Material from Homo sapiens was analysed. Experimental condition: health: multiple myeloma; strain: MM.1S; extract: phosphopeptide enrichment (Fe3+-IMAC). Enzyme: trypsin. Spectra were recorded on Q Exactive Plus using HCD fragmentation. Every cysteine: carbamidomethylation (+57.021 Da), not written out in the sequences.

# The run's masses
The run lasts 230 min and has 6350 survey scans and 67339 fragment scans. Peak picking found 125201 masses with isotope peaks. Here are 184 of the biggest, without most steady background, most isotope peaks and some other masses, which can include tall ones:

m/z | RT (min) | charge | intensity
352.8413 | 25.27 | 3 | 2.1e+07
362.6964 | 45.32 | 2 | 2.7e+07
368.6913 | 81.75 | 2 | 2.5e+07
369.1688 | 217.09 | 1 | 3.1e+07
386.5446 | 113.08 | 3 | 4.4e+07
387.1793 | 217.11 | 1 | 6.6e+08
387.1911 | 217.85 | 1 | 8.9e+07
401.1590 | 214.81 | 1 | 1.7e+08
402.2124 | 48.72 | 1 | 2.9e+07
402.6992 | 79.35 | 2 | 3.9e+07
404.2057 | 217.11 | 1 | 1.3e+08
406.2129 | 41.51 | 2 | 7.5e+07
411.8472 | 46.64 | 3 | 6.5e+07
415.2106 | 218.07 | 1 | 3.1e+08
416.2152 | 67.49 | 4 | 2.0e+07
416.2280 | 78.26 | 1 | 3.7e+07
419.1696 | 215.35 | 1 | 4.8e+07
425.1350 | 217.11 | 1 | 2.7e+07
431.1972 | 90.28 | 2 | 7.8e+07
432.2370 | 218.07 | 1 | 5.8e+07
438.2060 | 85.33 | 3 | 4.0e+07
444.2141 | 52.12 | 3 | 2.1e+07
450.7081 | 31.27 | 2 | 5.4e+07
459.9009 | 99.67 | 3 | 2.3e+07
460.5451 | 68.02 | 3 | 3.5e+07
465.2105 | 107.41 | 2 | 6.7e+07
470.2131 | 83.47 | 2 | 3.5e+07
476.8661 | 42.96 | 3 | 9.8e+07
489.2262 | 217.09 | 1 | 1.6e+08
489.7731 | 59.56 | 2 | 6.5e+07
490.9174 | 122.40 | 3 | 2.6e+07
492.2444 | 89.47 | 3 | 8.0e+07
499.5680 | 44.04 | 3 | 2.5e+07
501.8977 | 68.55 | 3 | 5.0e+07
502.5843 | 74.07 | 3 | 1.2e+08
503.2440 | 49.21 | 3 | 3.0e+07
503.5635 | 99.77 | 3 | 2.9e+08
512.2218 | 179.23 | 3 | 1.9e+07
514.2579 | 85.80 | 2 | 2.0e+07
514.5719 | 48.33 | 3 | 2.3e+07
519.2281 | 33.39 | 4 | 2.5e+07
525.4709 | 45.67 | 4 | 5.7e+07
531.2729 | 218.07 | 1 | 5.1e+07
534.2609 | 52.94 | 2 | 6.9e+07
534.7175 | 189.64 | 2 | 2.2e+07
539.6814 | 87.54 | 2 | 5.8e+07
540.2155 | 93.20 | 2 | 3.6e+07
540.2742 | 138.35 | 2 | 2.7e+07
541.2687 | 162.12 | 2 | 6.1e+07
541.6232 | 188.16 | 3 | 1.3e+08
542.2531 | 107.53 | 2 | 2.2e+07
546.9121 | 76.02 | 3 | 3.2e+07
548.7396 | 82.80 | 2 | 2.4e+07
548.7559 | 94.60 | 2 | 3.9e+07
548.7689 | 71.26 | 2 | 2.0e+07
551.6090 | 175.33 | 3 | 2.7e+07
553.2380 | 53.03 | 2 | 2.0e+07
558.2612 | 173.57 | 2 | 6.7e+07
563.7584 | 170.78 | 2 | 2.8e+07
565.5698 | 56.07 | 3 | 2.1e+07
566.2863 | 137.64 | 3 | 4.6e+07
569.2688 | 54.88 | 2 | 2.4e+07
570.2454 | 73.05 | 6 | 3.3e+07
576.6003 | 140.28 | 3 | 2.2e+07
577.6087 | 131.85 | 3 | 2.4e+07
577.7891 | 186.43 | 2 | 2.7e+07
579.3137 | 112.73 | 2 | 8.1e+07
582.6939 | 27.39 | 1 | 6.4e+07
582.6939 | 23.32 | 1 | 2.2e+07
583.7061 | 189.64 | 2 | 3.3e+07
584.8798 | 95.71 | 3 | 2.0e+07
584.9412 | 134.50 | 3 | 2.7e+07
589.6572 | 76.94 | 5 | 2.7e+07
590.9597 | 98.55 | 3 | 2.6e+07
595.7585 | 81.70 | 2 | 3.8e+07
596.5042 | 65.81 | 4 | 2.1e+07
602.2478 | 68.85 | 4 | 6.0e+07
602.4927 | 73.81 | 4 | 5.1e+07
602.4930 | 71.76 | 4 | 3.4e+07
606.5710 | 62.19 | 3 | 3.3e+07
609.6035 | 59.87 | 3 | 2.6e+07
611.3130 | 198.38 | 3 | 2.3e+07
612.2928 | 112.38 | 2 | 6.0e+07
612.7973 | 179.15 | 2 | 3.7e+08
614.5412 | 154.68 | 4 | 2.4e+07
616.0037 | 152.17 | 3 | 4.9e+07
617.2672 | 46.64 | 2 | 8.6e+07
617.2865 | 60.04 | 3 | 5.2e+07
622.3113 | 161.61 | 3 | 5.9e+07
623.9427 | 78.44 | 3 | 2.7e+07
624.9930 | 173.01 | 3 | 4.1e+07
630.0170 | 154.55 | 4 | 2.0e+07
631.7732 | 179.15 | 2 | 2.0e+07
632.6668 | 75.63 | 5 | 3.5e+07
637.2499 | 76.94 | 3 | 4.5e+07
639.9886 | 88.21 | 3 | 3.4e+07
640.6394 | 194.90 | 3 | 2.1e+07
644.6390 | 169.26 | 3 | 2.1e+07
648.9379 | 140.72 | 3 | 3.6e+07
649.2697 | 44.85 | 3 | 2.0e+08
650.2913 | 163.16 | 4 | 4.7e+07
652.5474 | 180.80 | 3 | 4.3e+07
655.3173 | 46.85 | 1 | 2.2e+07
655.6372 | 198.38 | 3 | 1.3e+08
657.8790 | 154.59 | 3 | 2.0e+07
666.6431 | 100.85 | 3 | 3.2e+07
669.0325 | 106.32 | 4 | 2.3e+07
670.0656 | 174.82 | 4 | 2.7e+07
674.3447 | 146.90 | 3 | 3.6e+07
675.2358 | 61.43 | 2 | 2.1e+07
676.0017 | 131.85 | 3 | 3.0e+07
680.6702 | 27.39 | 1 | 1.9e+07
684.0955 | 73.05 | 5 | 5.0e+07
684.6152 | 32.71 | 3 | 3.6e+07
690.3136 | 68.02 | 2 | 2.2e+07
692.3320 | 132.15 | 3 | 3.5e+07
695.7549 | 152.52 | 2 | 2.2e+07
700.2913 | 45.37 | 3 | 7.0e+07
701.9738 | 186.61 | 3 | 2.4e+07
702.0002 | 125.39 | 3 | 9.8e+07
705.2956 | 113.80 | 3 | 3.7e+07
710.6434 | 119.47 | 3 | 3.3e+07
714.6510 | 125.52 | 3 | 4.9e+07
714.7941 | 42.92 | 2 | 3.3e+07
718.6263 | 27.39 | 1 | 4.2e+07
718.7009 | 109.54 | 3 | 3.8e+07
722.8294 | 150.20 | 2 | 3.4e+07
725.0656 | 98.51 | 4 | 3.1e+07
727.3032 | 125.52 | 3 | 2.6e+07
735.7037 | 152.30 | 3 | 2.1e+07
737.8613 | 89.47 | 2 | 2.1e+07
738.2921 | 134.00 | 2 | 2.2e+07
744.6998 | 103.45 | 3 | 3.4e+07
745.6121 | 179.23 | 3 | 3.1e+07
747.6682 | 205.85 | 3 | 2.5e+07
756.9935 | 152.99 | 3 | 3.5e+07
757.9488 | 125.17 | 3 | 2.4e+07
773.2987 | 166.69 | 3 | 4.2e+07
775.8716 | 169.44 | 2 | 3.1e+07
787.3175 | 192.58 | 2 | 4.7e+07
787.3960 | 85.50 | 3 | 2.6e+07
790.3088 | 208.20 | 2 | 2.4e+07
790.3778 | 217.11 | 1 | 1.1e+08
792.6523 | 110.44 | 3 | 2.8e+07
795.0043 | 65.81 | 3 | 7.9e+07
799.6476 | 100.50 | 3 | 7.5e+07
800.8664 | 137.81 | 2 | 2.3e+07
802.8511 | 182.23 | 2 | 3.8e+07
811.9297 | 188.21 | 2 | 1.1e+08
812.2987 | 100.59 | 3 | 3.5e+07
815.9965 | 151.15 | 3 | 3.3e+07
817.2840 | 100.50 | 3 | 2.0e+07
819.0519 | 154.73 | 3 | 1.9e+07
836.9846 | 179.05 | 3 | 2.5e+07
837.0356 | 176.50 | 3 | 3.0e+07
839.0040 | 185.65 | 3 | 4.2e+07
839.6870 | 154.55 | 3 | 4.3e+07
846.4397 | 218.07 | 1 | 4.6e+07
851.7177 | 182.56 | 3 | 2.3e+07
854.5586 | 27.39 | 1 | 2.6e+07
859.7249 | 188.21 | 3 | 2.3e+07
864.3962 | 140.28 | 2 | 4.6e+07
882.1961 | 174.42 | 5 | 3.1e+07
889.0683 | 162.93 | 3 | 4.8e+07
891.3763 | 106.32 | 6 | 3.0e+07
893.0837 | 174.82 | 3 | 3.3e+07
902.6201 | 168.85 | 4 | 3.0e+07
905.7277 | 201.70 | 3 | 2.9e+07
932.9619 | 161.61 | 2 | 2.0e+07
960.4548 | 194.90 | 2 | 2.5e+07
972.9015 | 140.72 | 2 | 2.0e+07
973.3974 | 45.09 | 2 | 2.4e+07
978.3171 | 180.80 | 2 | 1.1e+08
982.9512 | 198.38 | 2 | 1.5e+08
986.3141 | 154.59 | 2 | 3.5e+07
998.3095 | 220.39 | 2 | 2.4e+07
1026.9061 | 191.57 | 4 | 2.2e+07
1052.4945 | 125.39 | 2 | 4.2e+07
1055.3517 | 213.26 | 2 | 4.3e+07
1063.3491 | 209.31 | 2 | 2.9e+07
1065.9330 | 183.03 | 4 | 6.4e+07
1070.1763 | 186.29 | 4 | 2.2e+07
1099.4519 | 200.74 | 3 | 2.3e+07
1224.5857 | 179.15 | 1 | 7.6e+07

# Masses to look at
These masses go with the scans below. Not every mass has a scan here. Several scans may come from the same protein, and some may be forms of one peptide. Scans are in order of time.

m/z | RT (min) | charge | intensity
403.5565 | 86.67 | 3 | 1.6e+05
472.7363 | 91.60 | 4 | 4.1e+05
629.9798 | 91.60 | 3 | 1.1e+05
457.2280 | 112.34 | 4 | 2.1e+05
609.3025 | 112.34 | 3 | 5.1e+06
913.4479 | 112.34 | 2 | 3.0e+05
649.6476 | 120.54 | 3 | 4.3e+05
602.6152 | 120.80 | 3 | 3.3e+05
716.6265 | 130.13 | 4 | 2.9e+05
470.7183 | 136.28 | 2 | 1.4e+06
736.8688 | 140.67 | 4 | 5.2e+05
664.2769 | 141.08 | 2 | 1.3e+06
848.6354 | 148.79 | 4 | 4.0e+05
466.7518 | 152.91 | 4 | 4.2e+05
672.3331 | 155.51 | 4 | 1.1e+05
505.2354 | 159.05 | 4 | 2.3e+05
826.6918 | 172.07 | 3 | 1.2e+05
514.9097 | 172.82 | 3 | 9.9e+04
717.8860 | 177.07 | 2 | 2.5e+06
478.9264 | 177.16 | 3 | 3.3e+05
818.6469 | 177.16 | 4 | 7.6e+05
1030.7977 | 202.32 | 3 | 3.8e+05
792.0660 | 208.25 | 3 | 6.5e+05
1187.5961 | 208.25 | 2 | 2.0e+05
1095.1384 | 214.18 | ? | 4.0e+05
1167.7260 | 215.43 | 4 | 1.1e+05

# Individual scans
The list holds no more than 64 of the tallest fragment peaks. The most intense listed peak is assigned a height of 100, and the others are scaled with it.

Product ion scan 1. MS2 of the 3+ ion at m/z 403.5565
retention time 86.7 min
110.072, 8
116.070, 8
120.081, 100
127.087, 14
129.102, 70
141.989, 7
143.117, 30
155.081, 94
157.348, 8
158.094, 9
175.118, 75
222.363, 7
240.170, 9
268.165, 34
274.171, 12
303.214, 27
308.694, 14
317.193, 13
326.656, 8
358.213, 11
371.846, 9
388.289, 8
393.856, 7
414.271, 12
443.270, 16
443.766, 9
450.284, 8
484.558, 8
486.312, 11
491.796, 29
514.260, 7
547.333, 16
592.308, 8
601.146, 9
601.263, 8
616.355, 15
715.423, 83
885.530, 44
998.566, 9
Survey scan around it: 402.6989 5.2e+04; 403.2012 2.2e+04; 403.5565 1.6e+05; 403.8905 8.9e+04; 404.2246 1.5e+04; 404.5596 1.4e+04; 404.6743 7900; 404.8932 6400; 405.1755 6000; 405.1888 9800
Best candidate: KPGIVS[+79.9663]PFKR 99%
From: Cerebral cavernous malformations 2 protein (CCM2, Q9BSQ5)
Marked peaks: 120.08 = immonium F; 127.09 = int(PG-CO); 155.08 = int(PG); 158.09 = y1-NH3; 175.12 = y1; 268.17 = int(PGI); 274.17 = y4++; 303.21 = y2; 358.21 = y6-H3PO4++; 443.27 = y8-H3PO4++; 450.28 = y3; 491.80 = y9-H3PO4++; 547.33 = y4; 616.36 = y5-H3PO4; 715.42 = y6-H3PO4; 885.53 = y8-H3PO4

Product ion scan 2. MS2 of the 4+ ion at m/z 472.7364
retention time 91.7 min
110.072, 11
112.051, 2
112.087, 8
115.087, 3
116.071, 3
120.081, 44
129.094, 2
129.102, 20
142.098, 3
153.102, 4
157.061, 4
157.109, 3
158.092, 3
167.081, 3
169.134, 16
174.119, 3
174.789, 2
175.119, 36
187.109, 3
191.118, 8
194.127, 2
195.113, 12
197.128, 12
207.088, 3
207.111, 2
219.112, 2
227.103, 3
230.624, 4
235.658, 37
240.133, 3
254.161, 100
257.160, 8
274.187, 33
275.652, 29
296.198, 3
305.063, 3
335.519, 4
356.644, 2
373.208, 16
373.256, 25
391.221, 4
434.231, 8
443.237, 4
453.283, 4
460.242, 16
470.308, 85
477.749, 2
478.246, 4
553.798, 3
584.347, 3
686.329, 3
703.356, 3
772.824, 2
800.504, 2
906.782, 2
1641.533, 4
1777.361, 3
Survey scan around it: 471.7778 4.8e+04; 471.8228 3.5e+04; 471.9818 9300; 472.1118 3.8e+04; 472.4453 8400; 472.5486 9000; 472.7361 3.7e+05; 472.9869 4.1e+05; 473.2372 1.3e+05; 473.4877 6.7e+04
Best candidate: RPHS[+79.9663]PEKAFSSNPVVR 99%
From: Nuclear cap-binding protein subunit 3 (NCBP3, Q53F19)
Marked peaks: 110.07 = immonium H; 112.09 = immonium R-NH3; 120.08 = immonium F; 157.11 = y1-H2O; 158.09 = y1-NH3; 169.13 = int(PV-CO); 175.12 = y1; 187.11 = b3-H2O++; 191.12 = int(AF-CO); 197.13 = int(PV); 219.11 = int(AF); 227.10 = int(PE); 230.62 = b4-H3PO4++; 235.66 = y4++; 254.16 = b2; 257.16 = y2-NH3; 274.19 = y2; 296.20 = int(PVV); 305.06 = int(HS[+79.9663]); 373.21 = b3-H2O; 373.26 = y3; 391.22 = b3; 443.24 = b8-H3PO4++; 453.28 = y4-NH3; 460.24 = b4-H3PO4; 470.31 = y4; 584.35 = y5

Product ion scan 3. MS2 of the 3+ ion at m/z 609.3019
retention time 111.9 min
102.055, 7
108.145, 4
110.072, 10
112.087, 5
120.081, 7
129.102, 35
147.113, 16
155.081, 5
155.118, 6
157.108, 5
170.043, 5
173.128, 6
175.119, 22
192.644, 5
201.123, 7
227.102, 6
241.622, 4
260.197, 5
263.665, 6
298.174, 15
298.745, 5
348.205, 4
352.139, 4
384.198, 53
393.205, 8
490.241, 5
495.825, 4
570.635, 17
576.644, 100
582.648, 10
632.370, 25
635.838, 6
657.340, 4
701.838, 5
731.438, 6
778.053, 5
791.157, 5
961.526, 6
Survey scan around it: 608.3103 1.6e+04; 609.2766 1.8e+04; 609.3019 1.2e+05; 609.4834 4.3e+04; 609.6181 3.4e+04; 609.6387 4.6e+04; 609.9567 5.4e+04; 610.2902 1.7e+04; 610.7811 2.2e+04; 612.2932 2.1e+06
Best candidate: RRVNS[+79.9663]GDTEVGSSLLR 90%
From: E3 ubiquitin-protein ligase MYCBP2 (MYCBP2, O75592)
Marked peaks: 102.06 = immonium E; 112.09 = immonium R-NH3; 157.11 = b2++; 173.13 = int(SL-CO); 175.12 = y1; 201.12 = int(SL); 263.67 = b4++; 298.17 = b5-H3PO4++; 384.20 = b7-H3PO4++; 576.64 = precursor-H3PO4+++; 632.37 = y6; 731.44 = y7; 961.53 = y9

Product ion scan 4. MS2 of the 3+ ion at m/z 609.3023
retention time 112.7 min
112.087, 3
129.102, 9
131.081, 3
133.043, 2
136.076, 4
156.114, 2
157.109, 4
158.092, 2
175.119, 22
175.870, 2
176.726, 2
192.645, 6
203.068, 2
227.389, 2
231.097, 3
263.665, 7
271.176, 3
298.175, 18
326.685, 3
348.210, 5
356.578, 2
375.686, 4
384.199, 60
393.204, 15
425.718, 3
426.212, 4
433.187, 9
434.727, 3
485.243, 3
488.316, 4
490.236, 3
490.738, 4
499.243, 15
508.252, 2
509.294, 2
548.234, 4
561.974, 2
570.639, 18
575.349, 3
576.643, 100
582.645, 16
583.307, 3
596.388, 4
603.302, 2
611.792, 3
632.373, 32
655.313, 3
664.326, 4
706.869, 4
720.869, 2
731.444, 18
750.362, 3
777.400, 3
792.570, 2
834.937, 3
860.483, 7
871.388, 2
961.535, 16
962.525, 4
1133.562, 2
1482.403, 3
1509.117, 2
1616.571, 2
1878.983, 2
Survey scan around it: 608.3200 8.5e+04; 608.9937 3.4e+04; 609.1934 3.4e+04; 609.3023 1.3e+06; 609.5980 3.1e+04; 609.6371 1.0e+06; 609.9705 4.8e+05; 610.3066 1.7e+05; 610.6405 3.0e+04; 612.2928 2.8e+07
Same precursor as scan 3. Recurring here: that scan's b2++, b4++, y1, y6, y7 and y9.
Best candidate: RRVNS[+79.9663]GDTEVGSSLLR 99%
From: E3 ubiquitin-protein ligase MYCBP2 (MYCBP2, O75592)
Marked peaks: 112.09 = immonium R-NH3; 157.11 = b2++; 158.09 = y1-NH3; 175.12 = y1; 231.10 = int(TE); 263.67 = b4++; 271.18 = y2-NH3; 298.18 = b5-H3PO4++; 326.69 = b6-H3PO4++; 384.20 = b7-H3PO4++; 433.19 = b7++; 434.73 = b8-H3PO4++; 488.32 = y4; 499.24 = b9-H3PO4++; 509.29 = b4-NH3; 548.23 = b9++; 575.35 = y5; 576.64 = precursor-H3PO4+++; 603.30 = precursor-H2O+++; 632.37 = y6; 664.33 = b13-H3PO4++; 720.87 = b14-H3PO4++; 731.44 = y7; 777.40 = b15-H3PO4++; 860.48 = y8; 961.54 = y9

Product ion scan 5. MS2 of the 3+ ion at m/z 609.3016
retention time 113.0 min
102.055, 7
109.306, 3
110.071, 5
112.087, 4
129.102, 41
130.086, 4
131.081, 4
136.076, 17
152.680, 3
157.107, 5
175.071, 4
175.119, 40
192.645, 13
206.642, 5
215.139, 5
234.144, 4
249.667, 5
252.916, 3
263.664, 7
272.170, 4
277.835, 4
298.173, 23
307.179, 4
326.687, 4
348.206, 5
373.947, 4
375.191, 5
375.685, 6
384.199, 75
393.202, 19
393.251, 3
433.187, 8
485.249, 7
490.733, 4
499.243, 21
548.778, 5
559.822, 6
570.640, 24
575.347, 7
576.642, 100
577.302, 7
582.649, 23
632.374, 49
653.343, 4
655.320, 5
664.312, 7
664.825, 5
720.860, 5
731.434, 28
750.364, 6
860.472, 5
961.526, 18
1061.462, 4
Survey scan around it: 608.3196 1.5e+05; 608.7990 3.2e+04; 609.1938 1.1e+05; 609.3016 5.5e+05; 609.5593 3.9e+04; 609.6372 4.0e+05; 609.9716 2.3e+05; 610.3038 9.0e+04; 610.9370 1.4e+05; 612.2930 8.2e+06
The same precursor as scan 3. The peaks in common include that scan's b2++, b4++, y1, y6, y7 and y9.
Best candidate: RRVNS[+79.9663]GDTEVGSSLLR 98%
From: E3 ubiquitin-protein ligase MYCBP2 (MYCBP2, O75592)
Marked peaks: 102.06 = immonium E; 112.09 = immonium R-NH3; 157.11 = b2++; 175.07 = int(SS); 175.12 = y1; 206.64 = b3++; 263.66 = b4++; 298.17 = b5-H3PO4++; 326.69 = b6-H3PO4++; 384.20 = b7-H3PO4++; 433.19 = b7++; 499.24 = b9-H3PO4++; 548.78 = b10-H3PO4++; 575.35 = y5; 576.64 = precursor-H3PO4+++; 632.37 = y6; 664.31 = b13-H3PO4++; 720.86 = b14-H3PO4++; 731.43 = y7; 860.47 = y8; 961.53 = y9

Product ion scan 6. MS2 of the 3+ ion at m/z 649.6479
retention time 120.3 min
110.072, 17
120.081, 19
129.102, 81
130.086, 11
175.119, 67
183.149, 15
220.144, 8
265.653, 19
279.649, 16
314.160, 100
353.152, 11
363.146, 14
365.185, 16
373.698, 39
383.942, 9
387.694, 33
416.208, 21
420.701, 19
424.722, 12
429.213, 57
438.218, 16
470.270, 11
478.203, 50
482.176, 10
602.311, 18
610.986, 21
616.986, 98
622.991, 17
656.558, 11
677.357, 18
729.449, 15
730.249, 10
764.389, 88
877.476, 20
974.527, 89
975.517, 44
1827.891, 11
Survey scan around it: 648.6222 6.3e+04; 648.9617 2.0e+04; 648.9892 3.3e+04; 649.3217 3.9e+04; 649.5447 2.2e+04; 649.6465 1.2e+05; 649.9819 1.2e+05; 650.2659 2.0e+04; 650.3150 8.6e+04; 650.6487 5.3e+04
Best candidate: MRRNS[+79.9663]FTPLSSSNTIR 98%
From: 6-phosphofructo-2-kinase/fructose-2,6-bisphosphatase 2 (PFKFB2, O60825)
Marked peaks: 120.08 = immonium F; 175.12 = y1; 279.65 = b4++; 314.16 = b5-H3PO4++; 363.15 = b5++; 387.69 = b6-H3PO4++; 438.22 = b7-H3PO4++; 478.20 = b7-H2O++; 616.99 = precursor-H3PO4+++; 677.36 = y6; 764.39 = y7; 877.48 = y8; 974.53 = y9

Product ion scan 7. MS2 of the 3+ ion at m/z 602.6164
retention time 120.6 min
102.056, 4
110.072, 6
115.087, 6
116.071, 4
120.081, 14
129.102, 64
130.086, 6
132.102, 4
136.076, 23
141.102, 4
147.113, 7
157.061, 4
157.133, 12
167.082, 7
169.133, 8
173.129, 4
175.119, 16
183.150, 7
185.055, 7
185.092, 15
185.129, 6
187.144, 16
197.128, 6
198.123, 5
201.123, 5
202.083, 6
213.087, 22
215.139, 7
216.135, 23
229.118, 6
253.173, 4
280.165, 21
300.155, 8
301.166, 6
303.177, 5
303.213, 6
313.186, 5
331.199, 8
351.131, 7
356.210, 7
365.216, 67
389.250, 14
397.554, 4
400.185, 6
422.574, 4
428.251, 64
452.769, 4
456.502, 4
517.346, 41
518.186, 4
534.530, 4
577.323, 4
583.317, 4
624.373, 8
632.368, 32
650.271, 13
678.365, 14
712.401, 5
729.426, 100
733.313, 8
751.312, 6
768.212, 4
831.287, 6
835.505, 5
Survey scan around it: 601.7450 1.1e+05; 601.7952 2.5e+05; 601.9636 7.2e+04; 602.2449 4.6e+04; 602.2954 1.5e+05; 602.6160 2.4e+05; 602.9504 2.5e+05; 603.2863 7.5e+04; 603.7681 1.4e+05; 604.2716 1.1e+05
Best candidate: SKS[+79.9663]DSYTLDPDTLRK 45%; or SKSDS[+79.9663]YTLDPDTLRK 25%; or S[+79.9663]KSDSYTLDPDTLRK 15%; or SKSDSYT[+79.9663]LDPDTLRK 5%
From: E3 ubiquitin-protein ligase MYCBP2 (MYCBP2, O75592)
Marked peaks (first sequence): 129.10 = y1-H2O; 130.09 = y1-NH3; 136.08 = immonium Y; 147.11 = y1; 185.09 = int(DP-CO); 187.14 = int(TL-CO); 197.13 = int(TL-H2O); 198.12 = b2-H2O; 201.12 = int(LD-CO); 213.09 = int(DP); 215.14 = int(TL); 216.14 = b2; 229.12 = int(LD); 303.21 = y2; 356.21 = y6-H2O++; 365.22 = y6++; 400.19 = b4-H3PO4; 517.35 = y4; 583.32 = int(PDTLR); 632.37 = y5; 712.40 = y6-NH3; 729.43 = y6; 831.29 = b7-H2O

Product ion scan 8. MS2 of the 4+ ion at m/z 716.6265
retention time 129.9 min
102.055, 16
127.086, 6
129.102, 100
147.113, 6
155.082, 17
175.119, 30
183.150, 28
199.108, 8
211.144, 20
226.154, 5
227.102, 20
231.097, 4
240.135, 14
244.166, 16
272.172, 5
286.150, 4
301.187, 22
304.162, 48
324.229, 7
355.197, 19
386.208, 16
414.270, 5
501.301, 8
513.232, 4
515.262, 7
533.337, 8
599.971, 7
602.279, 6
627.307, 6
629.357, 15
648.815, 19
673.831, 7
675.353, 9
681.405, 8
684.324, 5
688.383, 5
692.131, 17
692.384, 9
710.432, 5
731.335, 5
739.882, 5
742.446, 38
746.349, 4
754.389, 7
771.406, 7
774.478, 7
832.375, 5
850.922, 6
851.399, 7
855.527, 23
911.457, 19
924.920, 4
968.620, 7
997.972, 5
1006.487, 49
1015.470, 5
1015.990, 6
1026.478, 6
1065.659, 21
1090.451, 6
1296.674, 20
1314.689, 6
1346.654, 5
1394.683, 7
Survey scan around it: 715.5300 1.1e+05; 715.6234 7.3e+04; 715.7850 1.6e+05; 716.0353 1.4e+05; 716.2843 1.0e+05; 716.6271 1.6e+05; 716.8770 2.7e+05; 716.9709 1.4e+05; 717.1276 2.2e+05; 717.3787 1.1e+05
Best candidate: T[+79.9663]RTSSSETEEKKPEKPLILQSLGPK 30%; or TRTS[+79.9663]SSETEEKKPEKPLILQSLGPK 20%; or TRTSS[+79.9663]SETEEKKPEKPLILQSLGPK 20%; or TRTSSS[+79.9663]ETEEKKPEKPLILQSLGPK 15%
From: CD2-associated protein (CD2AP, Q9Y5K6)
Marked peaks (first sequence): 102.06 = immonium E; 129.10 = y1-H2O; 147.11 = y1; 226.15 = y2-H2O; 244.17 = y2; 301.19 = y3; 324.23 = int(PLI); 355.20 = int(KPE); 414.27 = y4; 501.30 = y5; 515.26 = b5-H3PO4; 533.34 = y10++; 602.28 = b6-H3PO4; 629.36 = y6; 673.83 = b12-H3PO4++; 692.13 = precursor-H3PO4++++; 692.38 = precursor-H3PO4++++ isotope; 710.43 = y13++; 731.34 = b7-H3PO4; 742.45 = y7; 774.48 = y14++; 832.38 = b8-H3PO4; 850.92 = b15-H3PO4++; 855.53 = y8; 968.62 = y9; 1065.66 = y10; 1090.45 = b10-H3PO4; 1346.65 = b12-H3PO4

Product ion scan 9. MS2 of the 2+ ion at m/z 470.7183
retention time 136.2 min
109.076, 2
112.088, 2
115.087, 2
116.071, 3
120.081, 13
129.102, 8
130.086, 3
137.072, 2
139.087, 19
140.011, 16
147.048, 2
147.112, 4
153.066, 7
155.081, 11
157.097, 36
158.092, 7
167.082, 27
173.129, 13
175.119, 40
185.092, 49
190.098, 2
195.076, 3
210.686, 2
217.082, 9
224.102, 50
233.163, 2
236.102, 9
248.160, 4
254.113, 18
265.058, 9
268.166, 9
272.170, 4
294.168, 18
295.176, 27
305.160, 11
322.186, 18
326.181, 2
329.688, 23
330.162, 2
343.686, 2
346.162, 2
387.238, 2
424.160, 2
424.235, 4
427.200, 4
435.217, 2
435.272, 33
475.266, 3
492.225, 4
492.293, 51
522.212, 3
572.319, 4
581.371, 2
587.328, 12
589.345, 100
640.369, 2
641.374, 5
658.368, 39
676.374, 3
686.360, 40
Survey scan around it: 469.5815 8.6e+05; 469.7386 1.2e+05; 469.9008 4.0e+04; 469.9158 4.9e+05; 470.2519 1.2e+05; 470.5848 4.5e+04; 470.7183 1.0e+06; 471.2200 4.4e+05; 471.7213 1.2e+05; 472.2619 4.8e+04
Best candidate: SPS[+79.9663]PGLFR 95%
From: Claspin (CLSPN, Q9HAW4)
Marked peaks: 112.09 = immonium R-NH3; 120.08 = immonium F; 155.08 = int(PG); 157.10 = a2; 158.09 = y1-NH3; 167.08 = b2-H2O; 175.12 = y1; 185.09 = b2; 254.11 = b3-H3PO4; 265.06 = int(PS[+79.9663]); 268.17 = int(PGL); 295.18 = y5++; 305.16 = y2-NH3; 322.19 = y2; 329.69 = y6-H3PO4++; 427.20 = y7++; 435.27 = y3; 475.27 = y4-NH3; 492.29 = y4; 572.32 = y5-NH3; 589.35 = y5; 658.37 = y6-H3PO4

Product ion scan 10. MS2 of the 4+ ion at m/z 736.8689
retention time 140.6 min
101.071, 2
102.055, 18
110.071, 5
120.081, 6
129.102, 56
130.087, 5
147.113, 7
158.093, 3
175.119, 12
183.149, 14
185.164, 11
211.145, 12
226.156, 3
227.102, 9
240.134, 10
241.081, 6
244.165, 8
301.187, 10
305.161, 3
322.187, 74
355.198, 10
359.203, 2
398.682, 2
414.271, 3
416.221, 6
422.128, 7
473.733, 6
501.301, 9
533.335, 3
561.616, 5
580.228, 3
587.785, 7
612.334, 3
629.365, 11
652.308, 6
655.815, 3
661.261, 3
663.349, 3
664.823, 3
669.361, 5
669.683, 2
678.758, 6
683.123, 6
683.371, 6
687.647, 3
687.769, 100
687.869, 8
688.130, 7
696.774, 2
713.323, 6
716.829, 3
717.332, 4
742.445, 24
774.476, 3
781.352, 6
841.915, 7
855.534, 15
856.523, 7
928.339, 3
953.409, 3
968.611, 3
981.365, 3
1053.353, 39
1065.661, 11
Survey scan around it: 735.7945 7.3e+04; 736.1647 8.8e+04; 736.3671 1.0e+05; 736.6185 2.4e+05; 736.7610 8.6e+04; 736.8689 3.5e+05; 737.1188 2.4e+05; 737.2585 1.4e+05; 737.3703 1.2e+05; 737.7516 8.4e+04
Best candidate: TRTS[+79.9663]SS[+79.9663]ETEEKKPEKPLILQSLGPK picked at isotope +1 20%; or TRTS[+79.9663]S[+79.9663]SETEEKKPEKPLILQSLGPK picked at isotope +1 15%; or TRTS[+79.9663]SSET[+79.9663]EEKKPEKPLILQSLGPK picked at isotope +1 15%; or TRTSS[+79.9663]S[+79.9663]ETEEKKPEKPLILQSLGPK picked at isotope +1 15%
From: CD2-associated protein (CD2AP, Q9Y5K6), if the peptide is right
Marked peaks (first sequence): 101.07 = immonium Q; 102.06 = immonium E; 129.10 = y1-H2O; 130.09 = y1-NH3; 147.11 = y1; 226.16 = y2-H2O; 244.17 = y2; 301.19 = y3; 359.20 = b3; 414.27 = y4; 501.30 = y5; 533.34 = y10++; 612.33 = y6-NH3; 629.37 = y6; 742.45 = y7; 774.48 = y14++; 855.53 = y8; 968.61 = y9; 1065.66 = y10

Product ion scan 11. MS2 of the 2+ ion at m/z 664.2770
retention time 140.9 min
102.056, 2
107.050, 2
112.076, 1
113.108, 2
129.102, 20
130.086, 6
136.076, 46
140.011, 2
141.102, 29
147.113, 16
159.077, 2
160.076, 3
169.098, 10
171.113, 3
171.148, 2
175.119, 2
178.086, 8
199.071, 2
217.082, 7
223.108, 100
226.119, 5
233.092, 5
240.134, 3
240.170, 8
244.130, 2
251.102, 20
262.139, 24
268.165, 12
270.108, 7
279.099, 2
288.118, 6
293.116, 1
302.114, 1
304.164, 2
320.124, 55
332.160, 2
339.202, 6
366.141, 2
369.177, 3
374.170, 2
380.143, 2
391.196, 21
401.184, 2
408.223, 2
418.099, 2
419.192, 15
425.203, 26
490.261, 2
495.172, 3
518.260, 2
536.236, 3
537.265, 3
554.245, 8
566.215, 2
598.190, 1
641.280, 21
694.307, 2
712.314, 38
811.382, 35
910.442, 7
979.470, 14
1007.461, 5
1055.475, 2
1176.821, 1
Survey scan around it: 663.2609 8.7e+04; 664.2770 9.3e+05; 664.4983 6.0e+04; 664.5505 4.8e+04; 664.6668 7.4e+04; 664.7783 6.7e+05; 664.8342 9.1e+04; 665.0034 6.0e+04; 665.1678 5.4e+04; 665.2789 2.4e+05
Best candidate: SYS[+79.9663]VVASEYDK 98%
From: E3 ubiquitin-protein ligase MYCBP2 (MYCBP2, O75592)
Marked peaks: 102.06 = immonium E; 129.10 = y1-H2O; 130.09 = y1-NH3; 136.08 = immonium Y; 147.11 = y1; 159.08 = int(AS); 171.11 = int(VA); 199.07 = int(SE-H2O); 217.08 = int(SE); 223.11 = a2; 233.09 = b2-H2O; 244.13 = y2-H2O; 251.10 = b2; 262.14 = y2; 270.11 = int(ASE-H2O); 279.10 = int(YD); 288.12 = int(ASE); 320.12 = b3-H3PO4; 366.14 = int(S[+79.9663]VV); 380.14 = int(SEY); 418.10 = b3; 419.19 = b4-H3PO4; 425.20 = y3; 495.17 = int(SEYD); 518.26 = b5-H3PO4; 536.24 = y4-H2O; 554.25 = y4; 641.28 = y5; 694.31 = y6-H2O; 712.31 = y6; 811.38 = y7; 910.44 = y8; 979.47 = y9-H3PO4

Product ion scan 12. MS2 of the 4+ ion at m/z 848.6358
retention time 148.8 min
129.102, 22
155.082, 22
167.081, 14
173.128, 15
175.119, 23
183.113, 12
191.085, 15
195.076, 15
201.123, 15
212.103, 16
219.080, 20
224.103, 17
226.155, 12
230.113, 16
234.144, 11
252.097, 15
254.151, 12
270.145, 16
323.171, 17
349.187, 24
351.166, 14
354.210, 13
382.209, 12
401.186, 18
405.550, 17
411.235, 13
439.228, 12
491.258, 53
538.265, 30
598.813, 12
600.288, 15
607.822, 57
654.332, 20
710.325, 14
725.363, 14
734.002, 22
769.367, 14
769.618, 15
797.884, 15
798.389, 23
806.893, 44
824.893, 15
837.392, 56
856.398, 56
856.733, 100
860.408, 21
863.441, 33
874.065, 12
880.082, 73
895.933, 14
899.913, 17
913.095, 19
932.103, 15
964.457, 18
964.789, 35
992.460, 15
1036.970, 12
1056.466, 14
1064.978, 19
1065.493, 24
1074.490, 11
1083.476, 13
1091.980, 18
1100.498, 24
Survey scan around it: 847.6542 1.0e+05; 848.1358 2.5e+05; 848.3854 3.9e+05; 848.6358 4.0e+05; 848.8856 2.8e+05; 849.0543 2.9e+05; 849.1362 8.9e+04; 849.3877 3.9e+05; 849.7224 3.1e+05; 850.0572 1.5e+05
Best candidate: MSIS[+79.9663]PGVAGPGGVAGSGEGEPGEDAGRRPADTQSR picked at isotope +2 85%
From: Z-DNA-binding protein 1 (ZBP1, Q9H171)
Marked peaks: 155.08 = int(PG); 173.13 = int(SI-CO); 175.12 = y1; 183.11 = int(SI-H2O); 191.09 = a2; 201.12 = int(SI); 212.10 = int(GPG); 219.08 = b2; 230.11 = int(TQ); 254.15 = int(PGV); 382.21 = int(PGVAG); 401.19 = b4-H3PO4; 405.55 = y11+++; 439.23 = int(PGGVAG); 491.26 = y4; 538.27 = y15+++; 598.81 = y11-H2O++; 600.29 = y17+++; 607.82 = y11++; 654.33 = b7-H3PO4; 710.33 = y21+++; 725.36 = b8-H3PO4; 734.00 = y22+++; 797.88 = y15-H2O++; 798.39 = y15-NH3++; 806.89 = y15++; 837.39 = y26+++; 856.40 = y27+++; 856.73 = y27+++ isotope; 880.08 = y28+++; 899.91 = y17++; 913.10 = y29+++; 932.10 = y30+++; 964.46 = y18++; 1056.47 = y21-NH3++; 1064.98 = y21++; 1091.98 = y22-NH3++; 1100.50 = y22++

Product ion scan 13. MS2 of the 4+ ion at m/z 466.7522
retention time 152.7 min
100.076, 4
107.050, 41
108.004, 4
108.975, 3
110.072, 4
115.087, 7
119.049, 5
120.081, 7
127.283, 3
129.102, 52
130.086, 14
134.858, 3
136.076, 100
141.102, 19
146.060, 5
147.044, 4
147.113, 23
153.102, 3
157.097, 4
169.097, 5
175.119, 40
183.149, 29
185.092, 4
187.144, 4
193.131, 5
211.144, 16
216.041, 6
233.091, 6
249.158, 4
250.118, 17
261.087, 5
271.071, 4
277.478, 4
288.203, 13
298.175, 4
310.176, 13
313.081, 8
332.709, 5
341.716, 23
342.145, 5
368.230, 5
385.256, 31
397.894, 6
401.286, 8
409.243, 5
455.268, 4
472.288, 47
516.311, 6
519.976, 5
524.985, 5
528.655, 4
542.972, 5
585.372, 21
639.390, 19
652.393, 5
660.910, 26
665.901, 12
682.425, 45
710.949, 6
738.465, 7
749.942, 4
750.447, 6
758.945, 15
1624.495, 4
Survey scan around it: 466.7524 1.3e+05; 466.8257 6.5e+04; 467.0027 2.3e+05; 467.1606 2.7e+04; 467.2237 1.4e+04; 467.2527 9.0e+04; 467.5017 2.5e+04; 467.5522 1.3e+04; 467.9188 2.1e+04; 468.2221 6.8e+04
Best candidate: NYS[+79.9663]VGSRPLKPLSPLR 85%
From: 6-phosphofructo-2-kinase/fructose-2,6-bisphosphatase 2 (PFKFB2, O60825)
Marked peaks: 129.10 = int(VG-CO); 136.08 = immonium Y; 157.10 = int(VG); 175.12 = y1; 183.15 = int(PL-CO); 185.09 = int(SP); 193.13 = y3++; 211.14 = int(PL); 250.12 = a2; 261.09 = b2-NH3; 288.20 = y2; 298.18 = int(PLS); 332.71 = y6-H2O++; 341.72 = y6++; 368.23 = y3-NH3; 385.26 = y3; 472.29 = y4; 585.37 = y5; 652.39 = y12-NH3++; 660.91 = y12++; 682.43 = y6

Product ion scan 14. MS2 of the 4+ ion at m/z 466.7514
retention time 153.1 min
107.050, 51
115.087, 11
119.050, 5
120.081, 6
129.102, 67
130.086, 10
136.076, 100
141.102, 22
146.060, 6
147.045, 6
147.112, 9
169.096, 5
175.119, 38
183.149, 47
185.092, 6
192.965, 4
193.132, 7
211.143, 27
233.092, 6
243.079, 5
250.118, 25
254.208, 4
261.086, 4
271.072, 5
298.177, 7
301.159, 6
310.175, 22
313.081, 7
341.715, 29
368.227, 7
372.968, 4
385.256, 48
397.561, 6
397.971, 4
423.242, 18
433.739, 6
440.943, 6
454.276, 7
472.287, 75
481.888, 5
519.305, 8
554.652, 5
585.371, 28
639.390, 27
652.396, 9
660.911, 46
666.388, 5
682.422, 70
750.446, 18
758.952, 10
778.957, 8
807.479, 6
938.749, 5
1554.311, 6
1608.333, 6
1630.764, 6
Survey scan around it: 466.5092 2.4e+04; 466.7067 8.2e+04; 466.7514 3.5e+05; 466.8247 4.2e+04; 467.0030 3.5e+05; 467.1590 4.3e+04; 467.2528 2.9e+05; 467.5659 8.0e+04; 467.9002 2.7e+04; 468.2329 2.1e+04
The same precursor as scan 13 and at about the same time. Recurring here: that scan's y1, y3, y3++, y4, y5, y6, y6++ and y12++.
Best candidate: NYS[+79.9663]VGSRPLKPLSPLR 85%; or NY[+79.9663]SVGSRPLKPLSPLR 5%
From: 6-phosphofructo-2-kinase/fructose-2,6-bisphosphatase 2 (PFKFB2, O60825)
Marked peaks (first sequence): 136.08 = immonium Y; 175.12 = y1; 183.15 = int(PL-CO); 185.09 = int(SP); 193.13 = y3++; 211.14 = int(PL); 250.12 = a2; 261.09 = b2-NH3; 298.18 = int(PLS); 301.16 = int(GSR); 341.72 = y6++; 368.23 = y3-NH3; 385.26 = y3; 440.94 = y12+++; 454.28 = y4-H2O; 472.29 = y4; 585.37 = y5; 652.40 = y12-NH3++; 660.91 = y12++; 682.42 = y6

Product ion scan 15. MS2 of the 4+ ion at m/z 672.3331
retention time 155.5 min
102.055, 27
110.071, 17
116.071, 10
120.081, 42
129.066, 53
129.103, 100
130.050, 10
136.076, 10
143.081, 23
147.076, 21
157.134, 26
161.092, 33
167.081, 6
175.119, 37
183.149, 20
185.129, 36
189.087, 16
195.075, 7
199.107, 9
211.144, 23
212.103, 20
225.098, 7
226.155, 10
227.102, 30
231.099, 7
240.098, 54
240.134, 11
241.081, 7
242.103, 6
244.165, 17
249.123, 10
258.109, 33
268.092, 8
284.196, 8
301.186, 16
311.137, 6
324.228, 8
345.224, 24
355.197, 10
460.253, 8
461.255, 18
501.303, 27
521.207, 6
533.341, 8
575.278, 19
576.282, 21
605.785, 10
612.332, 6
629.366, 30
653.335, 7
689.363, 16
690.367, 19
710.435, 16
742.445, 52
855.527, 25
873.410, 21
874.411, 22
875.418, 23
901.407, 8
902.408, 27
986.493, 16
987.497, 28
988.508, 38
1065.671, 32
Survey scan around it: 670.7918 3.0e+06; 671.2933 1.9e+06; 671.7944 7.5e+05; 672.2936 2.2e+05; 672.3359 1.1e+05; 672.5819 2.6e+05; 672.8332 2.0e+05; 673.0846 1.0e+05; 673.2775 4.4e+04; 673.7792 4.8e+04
Best candidate: TSS[+79.9663]S[+79.9663]ETEEKKPEKPLILQSLGPK 40%; or TSS[+79.9663]SET[+79.9663]EEKKPEKPLILQSLGPK 30%; or TSSS[+79.9663]ET[+79.9663]EEKKPEKPLILQSLGPK 10%
From: CD2-associated protein (CD2AP, Q9Y5K6), if the peptide is right
Marked peaks (first sequence): 102.06 = immonium E; 129.10 = y1-H2O; 161.09 = a2; 189.09 = b2; 226.16 = y2-H2O; 244.17 = y2; 258.11 = b3-H3PO4; 301.19 = y3; 324.23 = int(PLI); 355.20 = int(KPE); 501.30 = y5; 533.34 = y10++; 612.33 = y6-NH3; 629.37 = y6; 710.44 = y13++; 742.45 = y7; 855.53 = y8; 1065.67 = y10

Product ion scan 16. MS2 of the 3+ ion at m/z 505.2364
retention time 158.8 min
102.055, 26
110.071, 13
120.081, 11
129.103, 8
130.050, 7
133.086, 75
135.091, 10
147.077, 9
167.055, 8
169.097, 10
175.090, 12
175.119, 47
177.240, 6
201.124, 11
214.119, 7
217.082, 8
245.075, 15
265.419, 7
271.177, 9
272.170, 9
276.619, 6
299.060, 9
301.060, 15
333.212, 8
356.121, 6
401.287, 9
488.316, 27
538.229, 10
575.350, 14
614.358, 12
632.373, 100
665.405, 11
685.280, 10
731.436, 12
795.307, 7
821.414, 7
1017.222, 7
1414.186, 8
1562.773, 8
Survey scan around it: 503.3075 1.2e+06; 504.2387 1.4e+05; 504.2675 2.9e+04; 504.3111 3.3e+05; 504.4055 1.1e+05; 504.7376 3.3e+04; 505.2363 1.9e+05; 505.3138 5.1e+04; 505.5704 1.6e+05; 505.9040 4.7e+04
Against scan 5, this peptide measures about 312.20 Da lighter. Recurring here: that scan's y1, y5, y6 and y7.
Best candidate: VNS[+79.9663]GDTEVGSSLLR 75%; or VNSGDT[+79.9663]EVGSSLLR 25%
From: E3 ubiquitin-protein ligase MYCBP2 (MYCBP2, O75592)
Marked peaks (first sequence): 102.06 = immonium E; 175.12 = y1; 201.12 = int(SL); 214.12 = b2; 217.08 = int(DT); 271.18 = y2-NH3; 401.29 = y3; 488.32 = y4; 575.35 = y5; 614.36 = y6-H2O; 632.37 = y6; 685.28 = b7-H3PO4; 731.44 = y7

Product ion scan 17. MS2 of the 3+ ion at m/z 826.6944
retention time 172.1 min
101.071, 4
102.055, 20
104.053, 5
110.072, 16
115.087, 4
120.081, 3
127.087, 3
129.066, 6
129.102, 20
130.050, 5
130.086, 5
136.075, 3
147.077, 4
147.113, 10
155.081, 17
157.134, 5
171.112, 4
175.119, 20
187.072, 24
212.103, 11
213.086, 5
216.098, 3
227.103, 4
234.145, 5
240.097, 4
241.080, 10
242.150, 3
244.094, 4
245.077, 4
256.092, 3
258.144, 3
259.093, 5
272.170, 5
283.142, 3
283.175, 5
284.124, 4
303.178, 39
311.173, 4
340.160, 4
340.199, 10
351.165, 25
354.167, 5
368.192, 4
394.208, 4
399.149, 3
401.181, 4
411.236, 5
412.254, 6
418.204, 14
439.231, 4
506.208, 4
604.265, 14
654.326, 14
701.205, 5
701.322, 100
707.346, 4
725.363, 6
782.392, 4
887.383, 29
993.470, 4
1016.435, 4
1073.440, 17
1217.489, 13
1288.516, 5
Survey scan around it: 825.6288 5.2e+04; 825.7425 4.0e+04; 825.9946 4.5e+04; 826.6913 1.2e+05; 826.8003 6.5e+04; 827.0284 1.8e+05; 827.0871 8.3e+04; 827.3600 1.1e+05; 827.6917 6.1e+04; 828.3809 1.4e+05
Best candidate: MSIS[+79.9663]PGVAGPGGVAGSGEGEPGEDAGR 80%; or MS[+79.9663]ISPGVAGPGGVAGSGEGEPGEDAGR 15%
From: Z-DNA-binding protein 1 (ZBP1, Q9H171)
Marked peaks (first sequence): 101.07 = int(AG-CO); 102.06 = immonium E; 104.05 = immonium M; 127.09 = int(PG-CO); 129.07 = int(AG); 155.08 = int(PG); 171.11 = int(VA); 175.12 = y1; 187.07 = int(GE); 212.10 = int(GPG); 216.10 = int(AGS); 227.10 = int(EP); 244.09 = int(GEG); 245.08 = int(ED); 284.12 = int(GEP); 303.18 = y3; 311.17 = int(PGGV); 351.17 = y7++; 399.15 = int(PGED); 401.18 = b4-H3PO4; 418.20 = y4; 439.23 = int(PGGVAG); 604.27 = y6; 654.33 = b7-H3PO4; 701.32 = y7; 725.36 = b8-H3PO4; 782.39 = b9-H3PO4; 887.38 = y9; 993.47 = b12-H3PO4; 1016.44 = y10; 1073.44 = y11; 1217.49 = y13; 1288.52 = y14

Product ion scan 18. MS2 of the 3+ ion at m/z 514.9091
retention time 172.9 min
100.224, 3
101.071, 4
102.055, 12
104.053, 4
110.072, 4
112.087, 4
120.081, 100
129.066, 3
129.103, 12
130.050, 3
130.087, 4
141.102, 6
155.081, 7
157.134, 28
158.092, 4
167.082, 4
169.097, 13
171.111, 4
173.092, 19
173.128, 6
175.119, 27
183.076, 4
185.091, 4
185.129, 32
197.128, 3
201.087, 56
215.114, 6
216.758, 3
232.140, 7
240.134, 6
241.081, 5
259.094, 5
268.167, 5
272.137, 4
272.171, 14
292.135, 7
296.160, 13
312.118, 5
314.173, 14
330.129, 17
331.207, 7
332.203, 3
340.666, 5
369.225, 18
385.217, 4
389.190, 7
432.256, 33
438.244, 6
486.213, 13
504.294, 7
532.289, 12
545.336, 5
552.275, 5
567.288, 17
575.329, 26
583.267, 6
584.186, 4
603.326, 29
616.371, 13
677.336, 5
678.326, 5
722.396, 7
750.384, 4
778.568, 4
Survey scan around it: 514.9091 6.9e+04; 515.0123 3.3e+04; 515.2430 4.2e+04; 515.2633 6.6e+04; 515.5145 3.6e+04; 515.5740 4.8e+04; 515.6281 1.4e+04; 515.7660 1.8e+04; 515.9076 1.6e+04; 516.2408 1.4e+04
Best candidate: RDLFAFQES[+79.9663]PPR 99%
From: Serine/threonine-protein kinase Nek4 (NEK4, P51957)
Marked peaks: 101.07 = immonium Q; 102.06 = immonium E; 112.09 = immonium R-NH3; 120.08 = immonium F; 158.09 = y1-NH3; 175.12 = y1; 272.14 = b2; 272.17 = y2; 369.23 = y3; 385.22 = b3; 438.24 = y4-H3PO4; 504.29 = a4; 532.29 = b4; 567.29 = y5-H3PO4; 575.33 = a5; 603.33 = b5; 722.40 = a6; 750.38 = b6

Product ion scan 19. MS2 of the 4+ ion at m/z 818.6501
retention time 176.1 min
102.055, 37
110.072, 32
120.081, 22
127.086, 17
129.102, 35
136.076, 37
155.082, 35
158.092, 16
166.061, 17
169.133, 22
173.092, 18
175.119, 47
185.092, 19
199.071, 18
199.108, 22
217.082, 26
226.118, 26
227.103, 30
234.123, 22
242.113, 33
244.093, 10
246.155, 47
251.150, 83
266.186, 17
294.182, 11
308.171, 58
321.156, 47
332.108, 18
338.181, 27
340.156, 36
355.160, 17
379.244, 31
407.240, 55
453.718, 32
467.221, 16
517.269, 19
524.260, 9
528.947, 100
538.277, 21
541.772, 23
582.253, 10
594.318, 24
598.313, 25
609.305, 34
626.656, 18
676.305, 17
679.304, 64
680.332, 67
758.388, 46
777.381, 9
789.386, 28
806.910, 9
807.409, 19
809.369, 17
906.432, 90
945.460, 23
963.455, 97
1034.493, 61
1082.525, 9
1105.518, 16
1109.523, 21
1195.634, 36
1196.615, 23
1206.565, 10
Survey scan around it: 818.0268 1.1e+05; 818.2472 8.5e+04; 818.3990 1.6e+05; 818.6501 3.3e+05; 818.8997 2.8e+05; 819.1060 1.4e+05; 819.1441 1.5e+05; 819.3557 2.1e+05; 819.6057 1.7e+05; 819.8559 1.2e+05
Best candidate: LHGVPSEGPAHIPPGS[+79.9663]PPVSATAAGPEASFEAR picked at isotope +1 98%
From: Z-DNA-binding protein 1 (ZBP1, Q9H171)
Marked peaks: 102.06 = immonium E; 110.07 = immonium H; 120.08 = immonium F; 127.09 = int(GP-CO); 155.08 = int(GP); 158.09 = y1-NH3; 173.09 = int(AT); 175.12 = y1; 185.09 = int(PS); 199.07 = int(SE-H2O); 199.11 = int(PE-CO); 217.08 = int(SE); 226.12 = int(GPA); 227.10 = int(PE); 246.16 = y2; 251.15 = b2; 294.18 = int(PPV); 308.17 = b3; 355.16 = int(EGPA); 379.24 = a4; 407.24 = b4; 453.72 = y8++; 541.77 = b11++; 598.31 = b12++; 609.31 = y5; 680.33 = y6; 758.39 = b16-H3PO4++; 777.38 = b8; 806.91 = b17-H3PO4++; 807.41 = b17-H3PO4++ isotope; 809.37 = y7; 906.43 = y8; 945.46 = b10; 963.46 = y9; 1034.49 = y10; 1082.53 = b11; 1105.52 = y11; 1195.63 = b12; 1206.57 = y12

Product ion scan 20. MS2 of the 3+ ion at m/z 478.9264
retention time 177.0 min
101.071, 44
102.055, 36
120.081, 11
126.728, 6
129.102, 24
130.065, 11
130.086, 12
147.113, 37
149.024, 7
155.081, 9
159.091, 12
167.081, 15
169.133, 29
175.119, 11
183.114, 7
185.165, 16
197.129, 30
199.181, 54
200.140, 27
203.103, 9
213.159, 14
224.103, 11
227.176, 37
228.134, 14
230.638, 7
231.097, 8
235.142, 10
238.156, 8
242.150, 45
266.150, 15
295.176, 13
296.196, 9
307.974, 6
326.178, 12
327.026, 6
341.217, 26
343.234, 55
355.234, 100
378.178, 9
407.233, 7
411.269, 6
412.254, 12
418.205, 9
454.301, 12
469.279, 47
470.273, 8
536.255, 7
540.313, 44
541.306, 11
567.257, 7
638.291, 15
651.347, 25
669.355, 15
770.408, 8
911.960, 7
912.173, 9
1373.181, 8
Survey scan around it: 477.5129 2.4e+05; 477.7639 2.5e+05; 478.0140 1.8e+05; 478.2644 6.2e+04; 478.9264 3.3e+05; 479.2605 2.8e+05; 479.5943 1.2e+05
Best candidate: ILQVLTEAGS[+79.9663]PVK 99%
From: Z-DNA-binding protein 1 (ZBP1, Q9H171)
Marked peaks: 101.07 = immonium Q; 102.06 = immonium E; 129.10 = y1-H2O; 130.09 = y1-NH3; 147.11 = y1; 169.13 = int(PV-CO); 185.17 = int(VL-CO); 197.13 = int(PV); 199.18 = a2; 200.14 = int(QV-CO); 203.10 = int(TE-CO); 213.16 = int(VL); 227.18 = b2; 228.13 = int(QV); 231.10 = int(TE); 235.14 = y5-H3PO4++; 242.15 = int(LQ); 341.22 = int(LQV); 343.23 = y3; 355.23 = b3; 412.25 = y4-H3PO4; 454.30 = b4; 469.28 = y5-H3PO4; 540.31 = y6-H3PO4; 567.26 = y5; 638.29 = y6; 669.36 = y7-H3PO4; 770.41 = y8-H3PO4

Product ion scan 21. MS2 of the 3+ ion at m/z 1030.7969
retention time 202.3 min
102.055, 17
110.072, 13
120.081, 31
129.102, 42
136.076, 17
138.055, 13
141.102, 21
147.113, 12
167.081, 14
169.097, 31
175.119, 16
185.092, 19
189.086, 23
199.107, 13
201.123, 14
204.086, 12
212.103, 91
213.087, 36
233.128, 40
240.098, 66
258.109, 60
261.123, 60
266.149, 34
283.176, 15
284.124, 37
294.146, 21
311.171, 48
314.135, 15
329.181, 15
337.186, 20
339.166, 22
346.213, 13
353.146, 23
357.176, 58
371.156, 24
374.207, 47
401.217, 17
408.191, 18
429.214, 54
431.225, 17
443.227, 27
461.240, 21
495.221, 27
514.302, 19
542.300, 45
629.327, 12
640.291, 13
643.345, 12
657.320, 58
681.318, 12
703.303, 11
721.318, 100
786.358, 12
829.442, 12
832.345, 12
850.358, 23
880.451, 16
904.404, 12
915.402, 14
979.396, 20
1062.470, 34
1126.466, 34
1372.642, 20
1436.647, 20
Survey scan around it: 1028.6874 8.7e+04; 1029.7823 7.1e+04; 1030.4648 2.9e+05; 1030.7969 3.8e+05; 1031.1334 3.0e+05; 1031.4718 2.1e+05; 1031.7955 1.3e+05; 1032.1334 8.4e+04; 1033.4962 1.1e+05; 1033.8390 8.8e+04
Best candidate: STSVPAPYISVTPDAS[+79.9663]PNVFEEPESNM[+15.9949]K picked at isotope +1 35%; or STSVPAPYISVT[+79.9663]PDASPNVFEEPESNM[+15.9949]K picked at isotope +1 20%; or STS[+79.9663]VPAPYISVTPDASPNVFEEPESNM[+15.9949]K picked at isotope +1 15%; or STSVPAPYIS[+79.9663]VTPDASPNVFEEPESNM[+15.9949]K picked at isotope +1 10%
From: E3 ubiquitin-protein ligase MYCBP2 (MYCBP2, O75592)
Marked peaks (first sequence): 102.06 = immonium E; 120.08 = immonium F; 129.10 = y1-H2O; 136.08 = immonium Y; 147.11 = y1; 189.09 = b2; 258.11 = b3-H2O; 266.15 = int(PAP); 284.12 = int(PDA); 294.15 = y2; 311.17 = int(PNV); 314.14 = int(TPD); 357.18 = b4-H2O; 374.21 = int(PYI); 408.19 = y3; 429.21 = int(PAPY); 431.23 = y4-CH4SO; 461.24 = int(PYIS); 495.22 = y4; 629.33 = int(PAPYIS); 657.32 = y6-CH4SO; 703.30 = y6-H2O; 721.32 = y6; 786.36 = y7-CH4SO; 832.35 = y7-H2O; 850.36 = y7; 915.40 = y8-CH4SO; 979.40 = y8; 1062.47 = y9-CH4SO; 1126.47 = y9; 1372.64 = y12-CH4SO; 1436.65 = y12

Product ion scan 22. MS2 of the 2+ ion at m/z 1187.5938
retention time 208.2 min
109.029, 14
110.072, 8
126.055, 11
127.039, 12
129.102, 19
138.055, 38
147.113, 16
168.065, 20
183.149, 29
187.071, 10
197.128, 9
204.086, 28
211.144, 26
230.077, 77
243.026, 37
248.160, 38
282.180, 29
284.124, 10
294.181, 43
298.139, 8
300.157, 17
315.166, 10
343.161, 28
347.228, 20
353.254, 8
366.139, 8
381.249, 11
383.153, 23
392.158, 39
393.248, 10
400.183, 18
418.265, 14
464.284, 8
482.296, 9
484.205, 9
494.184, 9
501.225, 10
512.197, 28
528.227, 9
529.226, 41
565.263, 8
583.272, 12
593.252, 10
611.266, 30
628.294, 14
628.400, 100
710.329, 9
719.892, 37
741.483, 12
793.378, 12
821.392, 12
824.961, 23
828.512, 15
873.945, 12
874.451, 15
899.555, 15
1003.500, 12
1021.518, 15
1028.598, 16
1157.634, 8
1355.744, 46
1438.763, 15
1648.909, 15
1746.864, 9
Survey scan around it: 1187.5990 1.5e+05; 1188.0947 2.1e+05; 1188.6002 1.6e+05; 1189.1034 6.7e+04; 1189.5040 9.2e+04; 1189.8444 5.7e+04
Best candidate: DNLGEVPLT[+79.9663]PTEEASLPLAVTK 99%
From: Neurobeachin-like protein 2 (NBEAL2, Q6ZNJ1)
Marked peaks: 129.10 = y1-H2O; 147.11 = y1; 183.15 = int(PL-CO); 187.07 = int(GE); 197.13 = int(VP); 211.14 = int(PL); 230.08 = b2; 248.16 = y2; 282.18 = int(PLA); 300.16 = int(LGE); 315.17 = a3; 343.16 = b3; 347.23 = y3; 381.25 = int(PLAV); 383.15 = b4-NH3; 392.16 = int(PLT[+79.9663]); 400.18 = b4; 418.27 = y4; 482.30 = int(PLAVT); 512.20 = b5-NH3; 528.23 = int(PTEEA); 529.23 = b5; 611.27 = b6-NH3; 628.29 = b6; 628.40 = y6; 719.89 = y14-H3PO4++; 741.48 = y7; 821.39 = b8-NH3; 824.96 = y16-H3PO4++; 828.51 = y8; 873.95 = y16++; 874.45 = y16++ isotope; 899.56 = y9; 1028.60 = y10; 1157.63 = y11; 1355.74 = y13; 1438.76 = y14-H3PO4; 1648.91 = y16-H3PO4; 1746.86 = y16

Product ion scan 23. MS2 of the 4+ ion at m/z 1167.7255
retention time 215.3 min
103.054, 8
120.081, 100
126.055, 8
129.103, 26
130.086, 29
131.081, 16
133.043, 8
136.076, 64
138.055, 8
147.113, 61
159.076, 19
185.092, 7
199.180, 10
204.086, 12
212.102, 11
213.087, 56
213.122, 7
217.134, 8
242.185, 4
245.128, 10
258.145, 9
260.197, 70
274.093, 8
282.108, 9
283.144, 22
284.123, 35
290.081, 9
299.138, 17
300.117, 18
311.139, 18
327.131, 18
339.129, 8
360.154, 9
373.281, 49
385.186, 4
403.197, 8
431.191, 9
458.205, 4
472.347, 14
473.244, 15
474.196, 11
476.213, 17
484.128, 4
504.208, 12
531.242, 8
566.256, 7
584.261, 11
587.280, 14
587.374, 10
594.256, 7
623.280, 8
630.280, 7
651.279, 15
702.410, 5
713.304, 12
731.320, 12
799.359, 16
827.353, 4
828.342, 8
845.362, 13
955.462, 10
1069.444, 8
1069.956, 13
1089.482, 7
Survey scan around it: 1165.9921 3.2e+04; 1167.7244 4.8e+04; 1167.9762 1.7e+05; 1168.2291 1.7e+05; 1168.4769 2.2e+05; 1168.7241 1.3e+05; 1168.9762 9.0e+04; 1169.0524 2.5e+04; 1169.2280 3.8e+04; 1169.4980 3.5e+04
Best candidate: SAVDGTAENPFLDNPDAFYYFPDS[+79.9663]GFFCEENSS[+79.9663]DDDVILK 40%; or SAVDGTAENPFLDNPDAFYYFPDS[+79.9663]GFFCEENS[+79.9663]SDDDVILK 20%; or SAVDGTAENPFLDNPDAFYYFPDSGFFCEENS[+79.9663]S[+79.9663]DDDVILK 10%; or SAVDGTAENPFLDNPDAFY[+79.9663]YFPDSGFFCEENSS[+79.9663]DDDVILK 5%
From: Pleckstrin (PLEK, P08567), if the peptide is right
Marked peaks (first sequence): 120.08 = immonium F; 129.10 = y1-H2O; 130.09 = y1-NH3; 131.08 = a2; 133.04 = immonium C(cam); 136.08 = immonium Y; 147.11 = y1; 159.08 = b2; 185.09 = int(PD-CO); 212.10 = int(NP); 213.09 = int(PD); 217.13 = int(PF-CO); 242.19 = y2-H2O; 245.13 = int(PF); 258.15 = b3; 260.20 = y2; 283.14 = int(FY-CO); 284.12 = int(PDA); 290.08 = int(CE); 299.14 = int(YY-CO); 311.14 = int(FY); 327.13 = int(YY); 360.15 = int(FPD); 373.28 = y3; 431.19 = int(PDAF); 472.35 = y4; 531.24 = b6; 584.26 = b7-H2O; 587.28 = int(PFLDN); 587.37 = y5; 594.26 = int(PDAFY); 713.30 = b8-H2O; 731.32 = b8; 827.35 = b9-H2O; 828.34 = b9-NH3; 845.36 = b9; 1089.48 = b11

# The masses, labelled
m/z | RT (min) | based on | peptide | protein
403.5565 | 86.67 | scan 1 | KPGIVS[+79.9663]PFKR | CCM2
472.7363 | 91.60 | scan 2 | RPHS[+79.9663]PEKAFSSNPVVR | NCBP3
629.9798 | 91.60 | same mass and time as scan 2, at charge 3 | RPHS[+79.9663]PEKAFSSNPVVR | NCBP3
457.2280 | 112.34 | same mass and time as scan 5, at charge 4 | RRVNS[+79.9663]GDTEVGSSLLR | MYCBP2
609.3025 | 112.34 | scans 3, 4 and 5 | RRVNS[+79.9663]GDTEVGSSLLR | MYCBP2
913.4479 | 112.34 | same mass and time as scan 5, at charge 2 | RRVNS[+79.9663]GDTEVGSSLLR | MYCBP2
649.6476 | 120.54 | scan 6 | MRRNS[+79.9663]FTPLSSSNTIR | PFKFB2
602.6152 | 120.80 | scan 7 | SKS[+79.9663]DSYTLDPDTLRK (site uncertain) | MYCBP2
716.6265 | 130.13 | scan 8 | T[+79.9663]RTSSSETEEKKPEKPLILQSLGPK (site uncertain) | CD2AP
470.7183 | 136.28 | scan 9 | SPS[+79.9663]PGLFR | CLSPN
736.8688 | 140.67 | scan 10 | TRTS[+79.9663]SS[+79.9663]ETEEKKPEKPLILQSLGPK picked at isotope +1 (only a guess) | CD2AP, if the peptide is right
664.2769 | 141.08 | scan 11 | SYS[+79.9663]VVASEYDK | MYCBP2
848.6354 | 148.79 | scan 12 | MSIS[+79.9663]PGVAGPGGVAGSGEGEPGEDAGRRPADTQSR picked at isotope +2 | ZBP1
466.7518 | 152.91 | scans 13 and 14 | NYS[+79.9663]VGSRPLKPLSPLR | PFKFB2
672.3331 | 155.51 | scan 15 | TSS[+79.9663]S[+79.9663]ETEEKKPEKPLILQSLGPK (only a guess) | CD2AP, if the peptide is right
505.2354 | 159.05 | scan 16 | VNS[+79.9663]GDTEVGSSLLR (site uncertain) | MYCBP2
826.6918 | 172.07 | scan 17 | MSIS[+79.9663]PGVAGPGGVAGSGEGEPGEDAGR (site uncertain) | ZBP1
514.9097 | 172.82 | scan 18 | RDLFAFQES[+79.9663]PPR | NEK4
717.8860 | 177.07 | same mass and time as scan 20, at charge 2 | ILQVLTEAGS[+79.9663]PVK | ZBP1
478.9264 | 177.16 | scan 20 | ILQVLTEAGS[+79.9663]PVK | ZBP1
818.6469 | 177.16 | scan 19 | LHGVPSEGPAHIPPGS[+79.9663]PPVSATAAGPEASFEAR picked at isotope +1 | ZBP1
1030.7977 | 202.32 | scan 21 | STSVPAPYISVTPDAS[+79.9663]PNVFEEPESNM[+15.9949]K picked at isotope +1 (site uncertain) | MYCBP2
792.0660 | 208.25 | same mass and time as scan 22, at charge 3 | DNLGEVPLT[+79.9663]PTEEASLPLAVTK | NBEAL2
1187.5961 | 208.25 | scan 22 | DNLGEVPLT[+79.9663]PTEEASLPLAVTK | NBEAL2
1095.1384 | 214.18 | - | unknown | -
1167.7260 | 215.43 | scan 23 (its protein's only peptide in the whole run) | SAVDGTAENPFLDNPDAFYYFPDS[+79.9663]GFFCEENSS[+79.9663]DDDVILK (only a guess) | PLEK, if the peptide is right (rests on one peptide)

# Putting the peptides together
- Scans 3, 4, 5, 7, 11, 16 and 21: 5 peptides of E3 ubiquitin-protein ligase MYCBP2 (MYCBP2, O75592). These scans cover residues 2869-2883, 3424-3451, 3476-3486 and 3501-3516 of its 4678 residues.
- Scans 6, 13 and 14: 2 peptides of 6-phosphofructo-2-kinase/fructose-2,6-bisphosphatase 2 (PFKFB2, O60825). These scans cover residues 462-477 and 481-496 of its 505 residues.
- Scans 12, 17, 19 and 20: 4 peptides of Z-DNA-binding protein 1 (ZBP1, Q9H171). These scans cover residues 18-30, 274-306 and 340-374 of its 429 residues.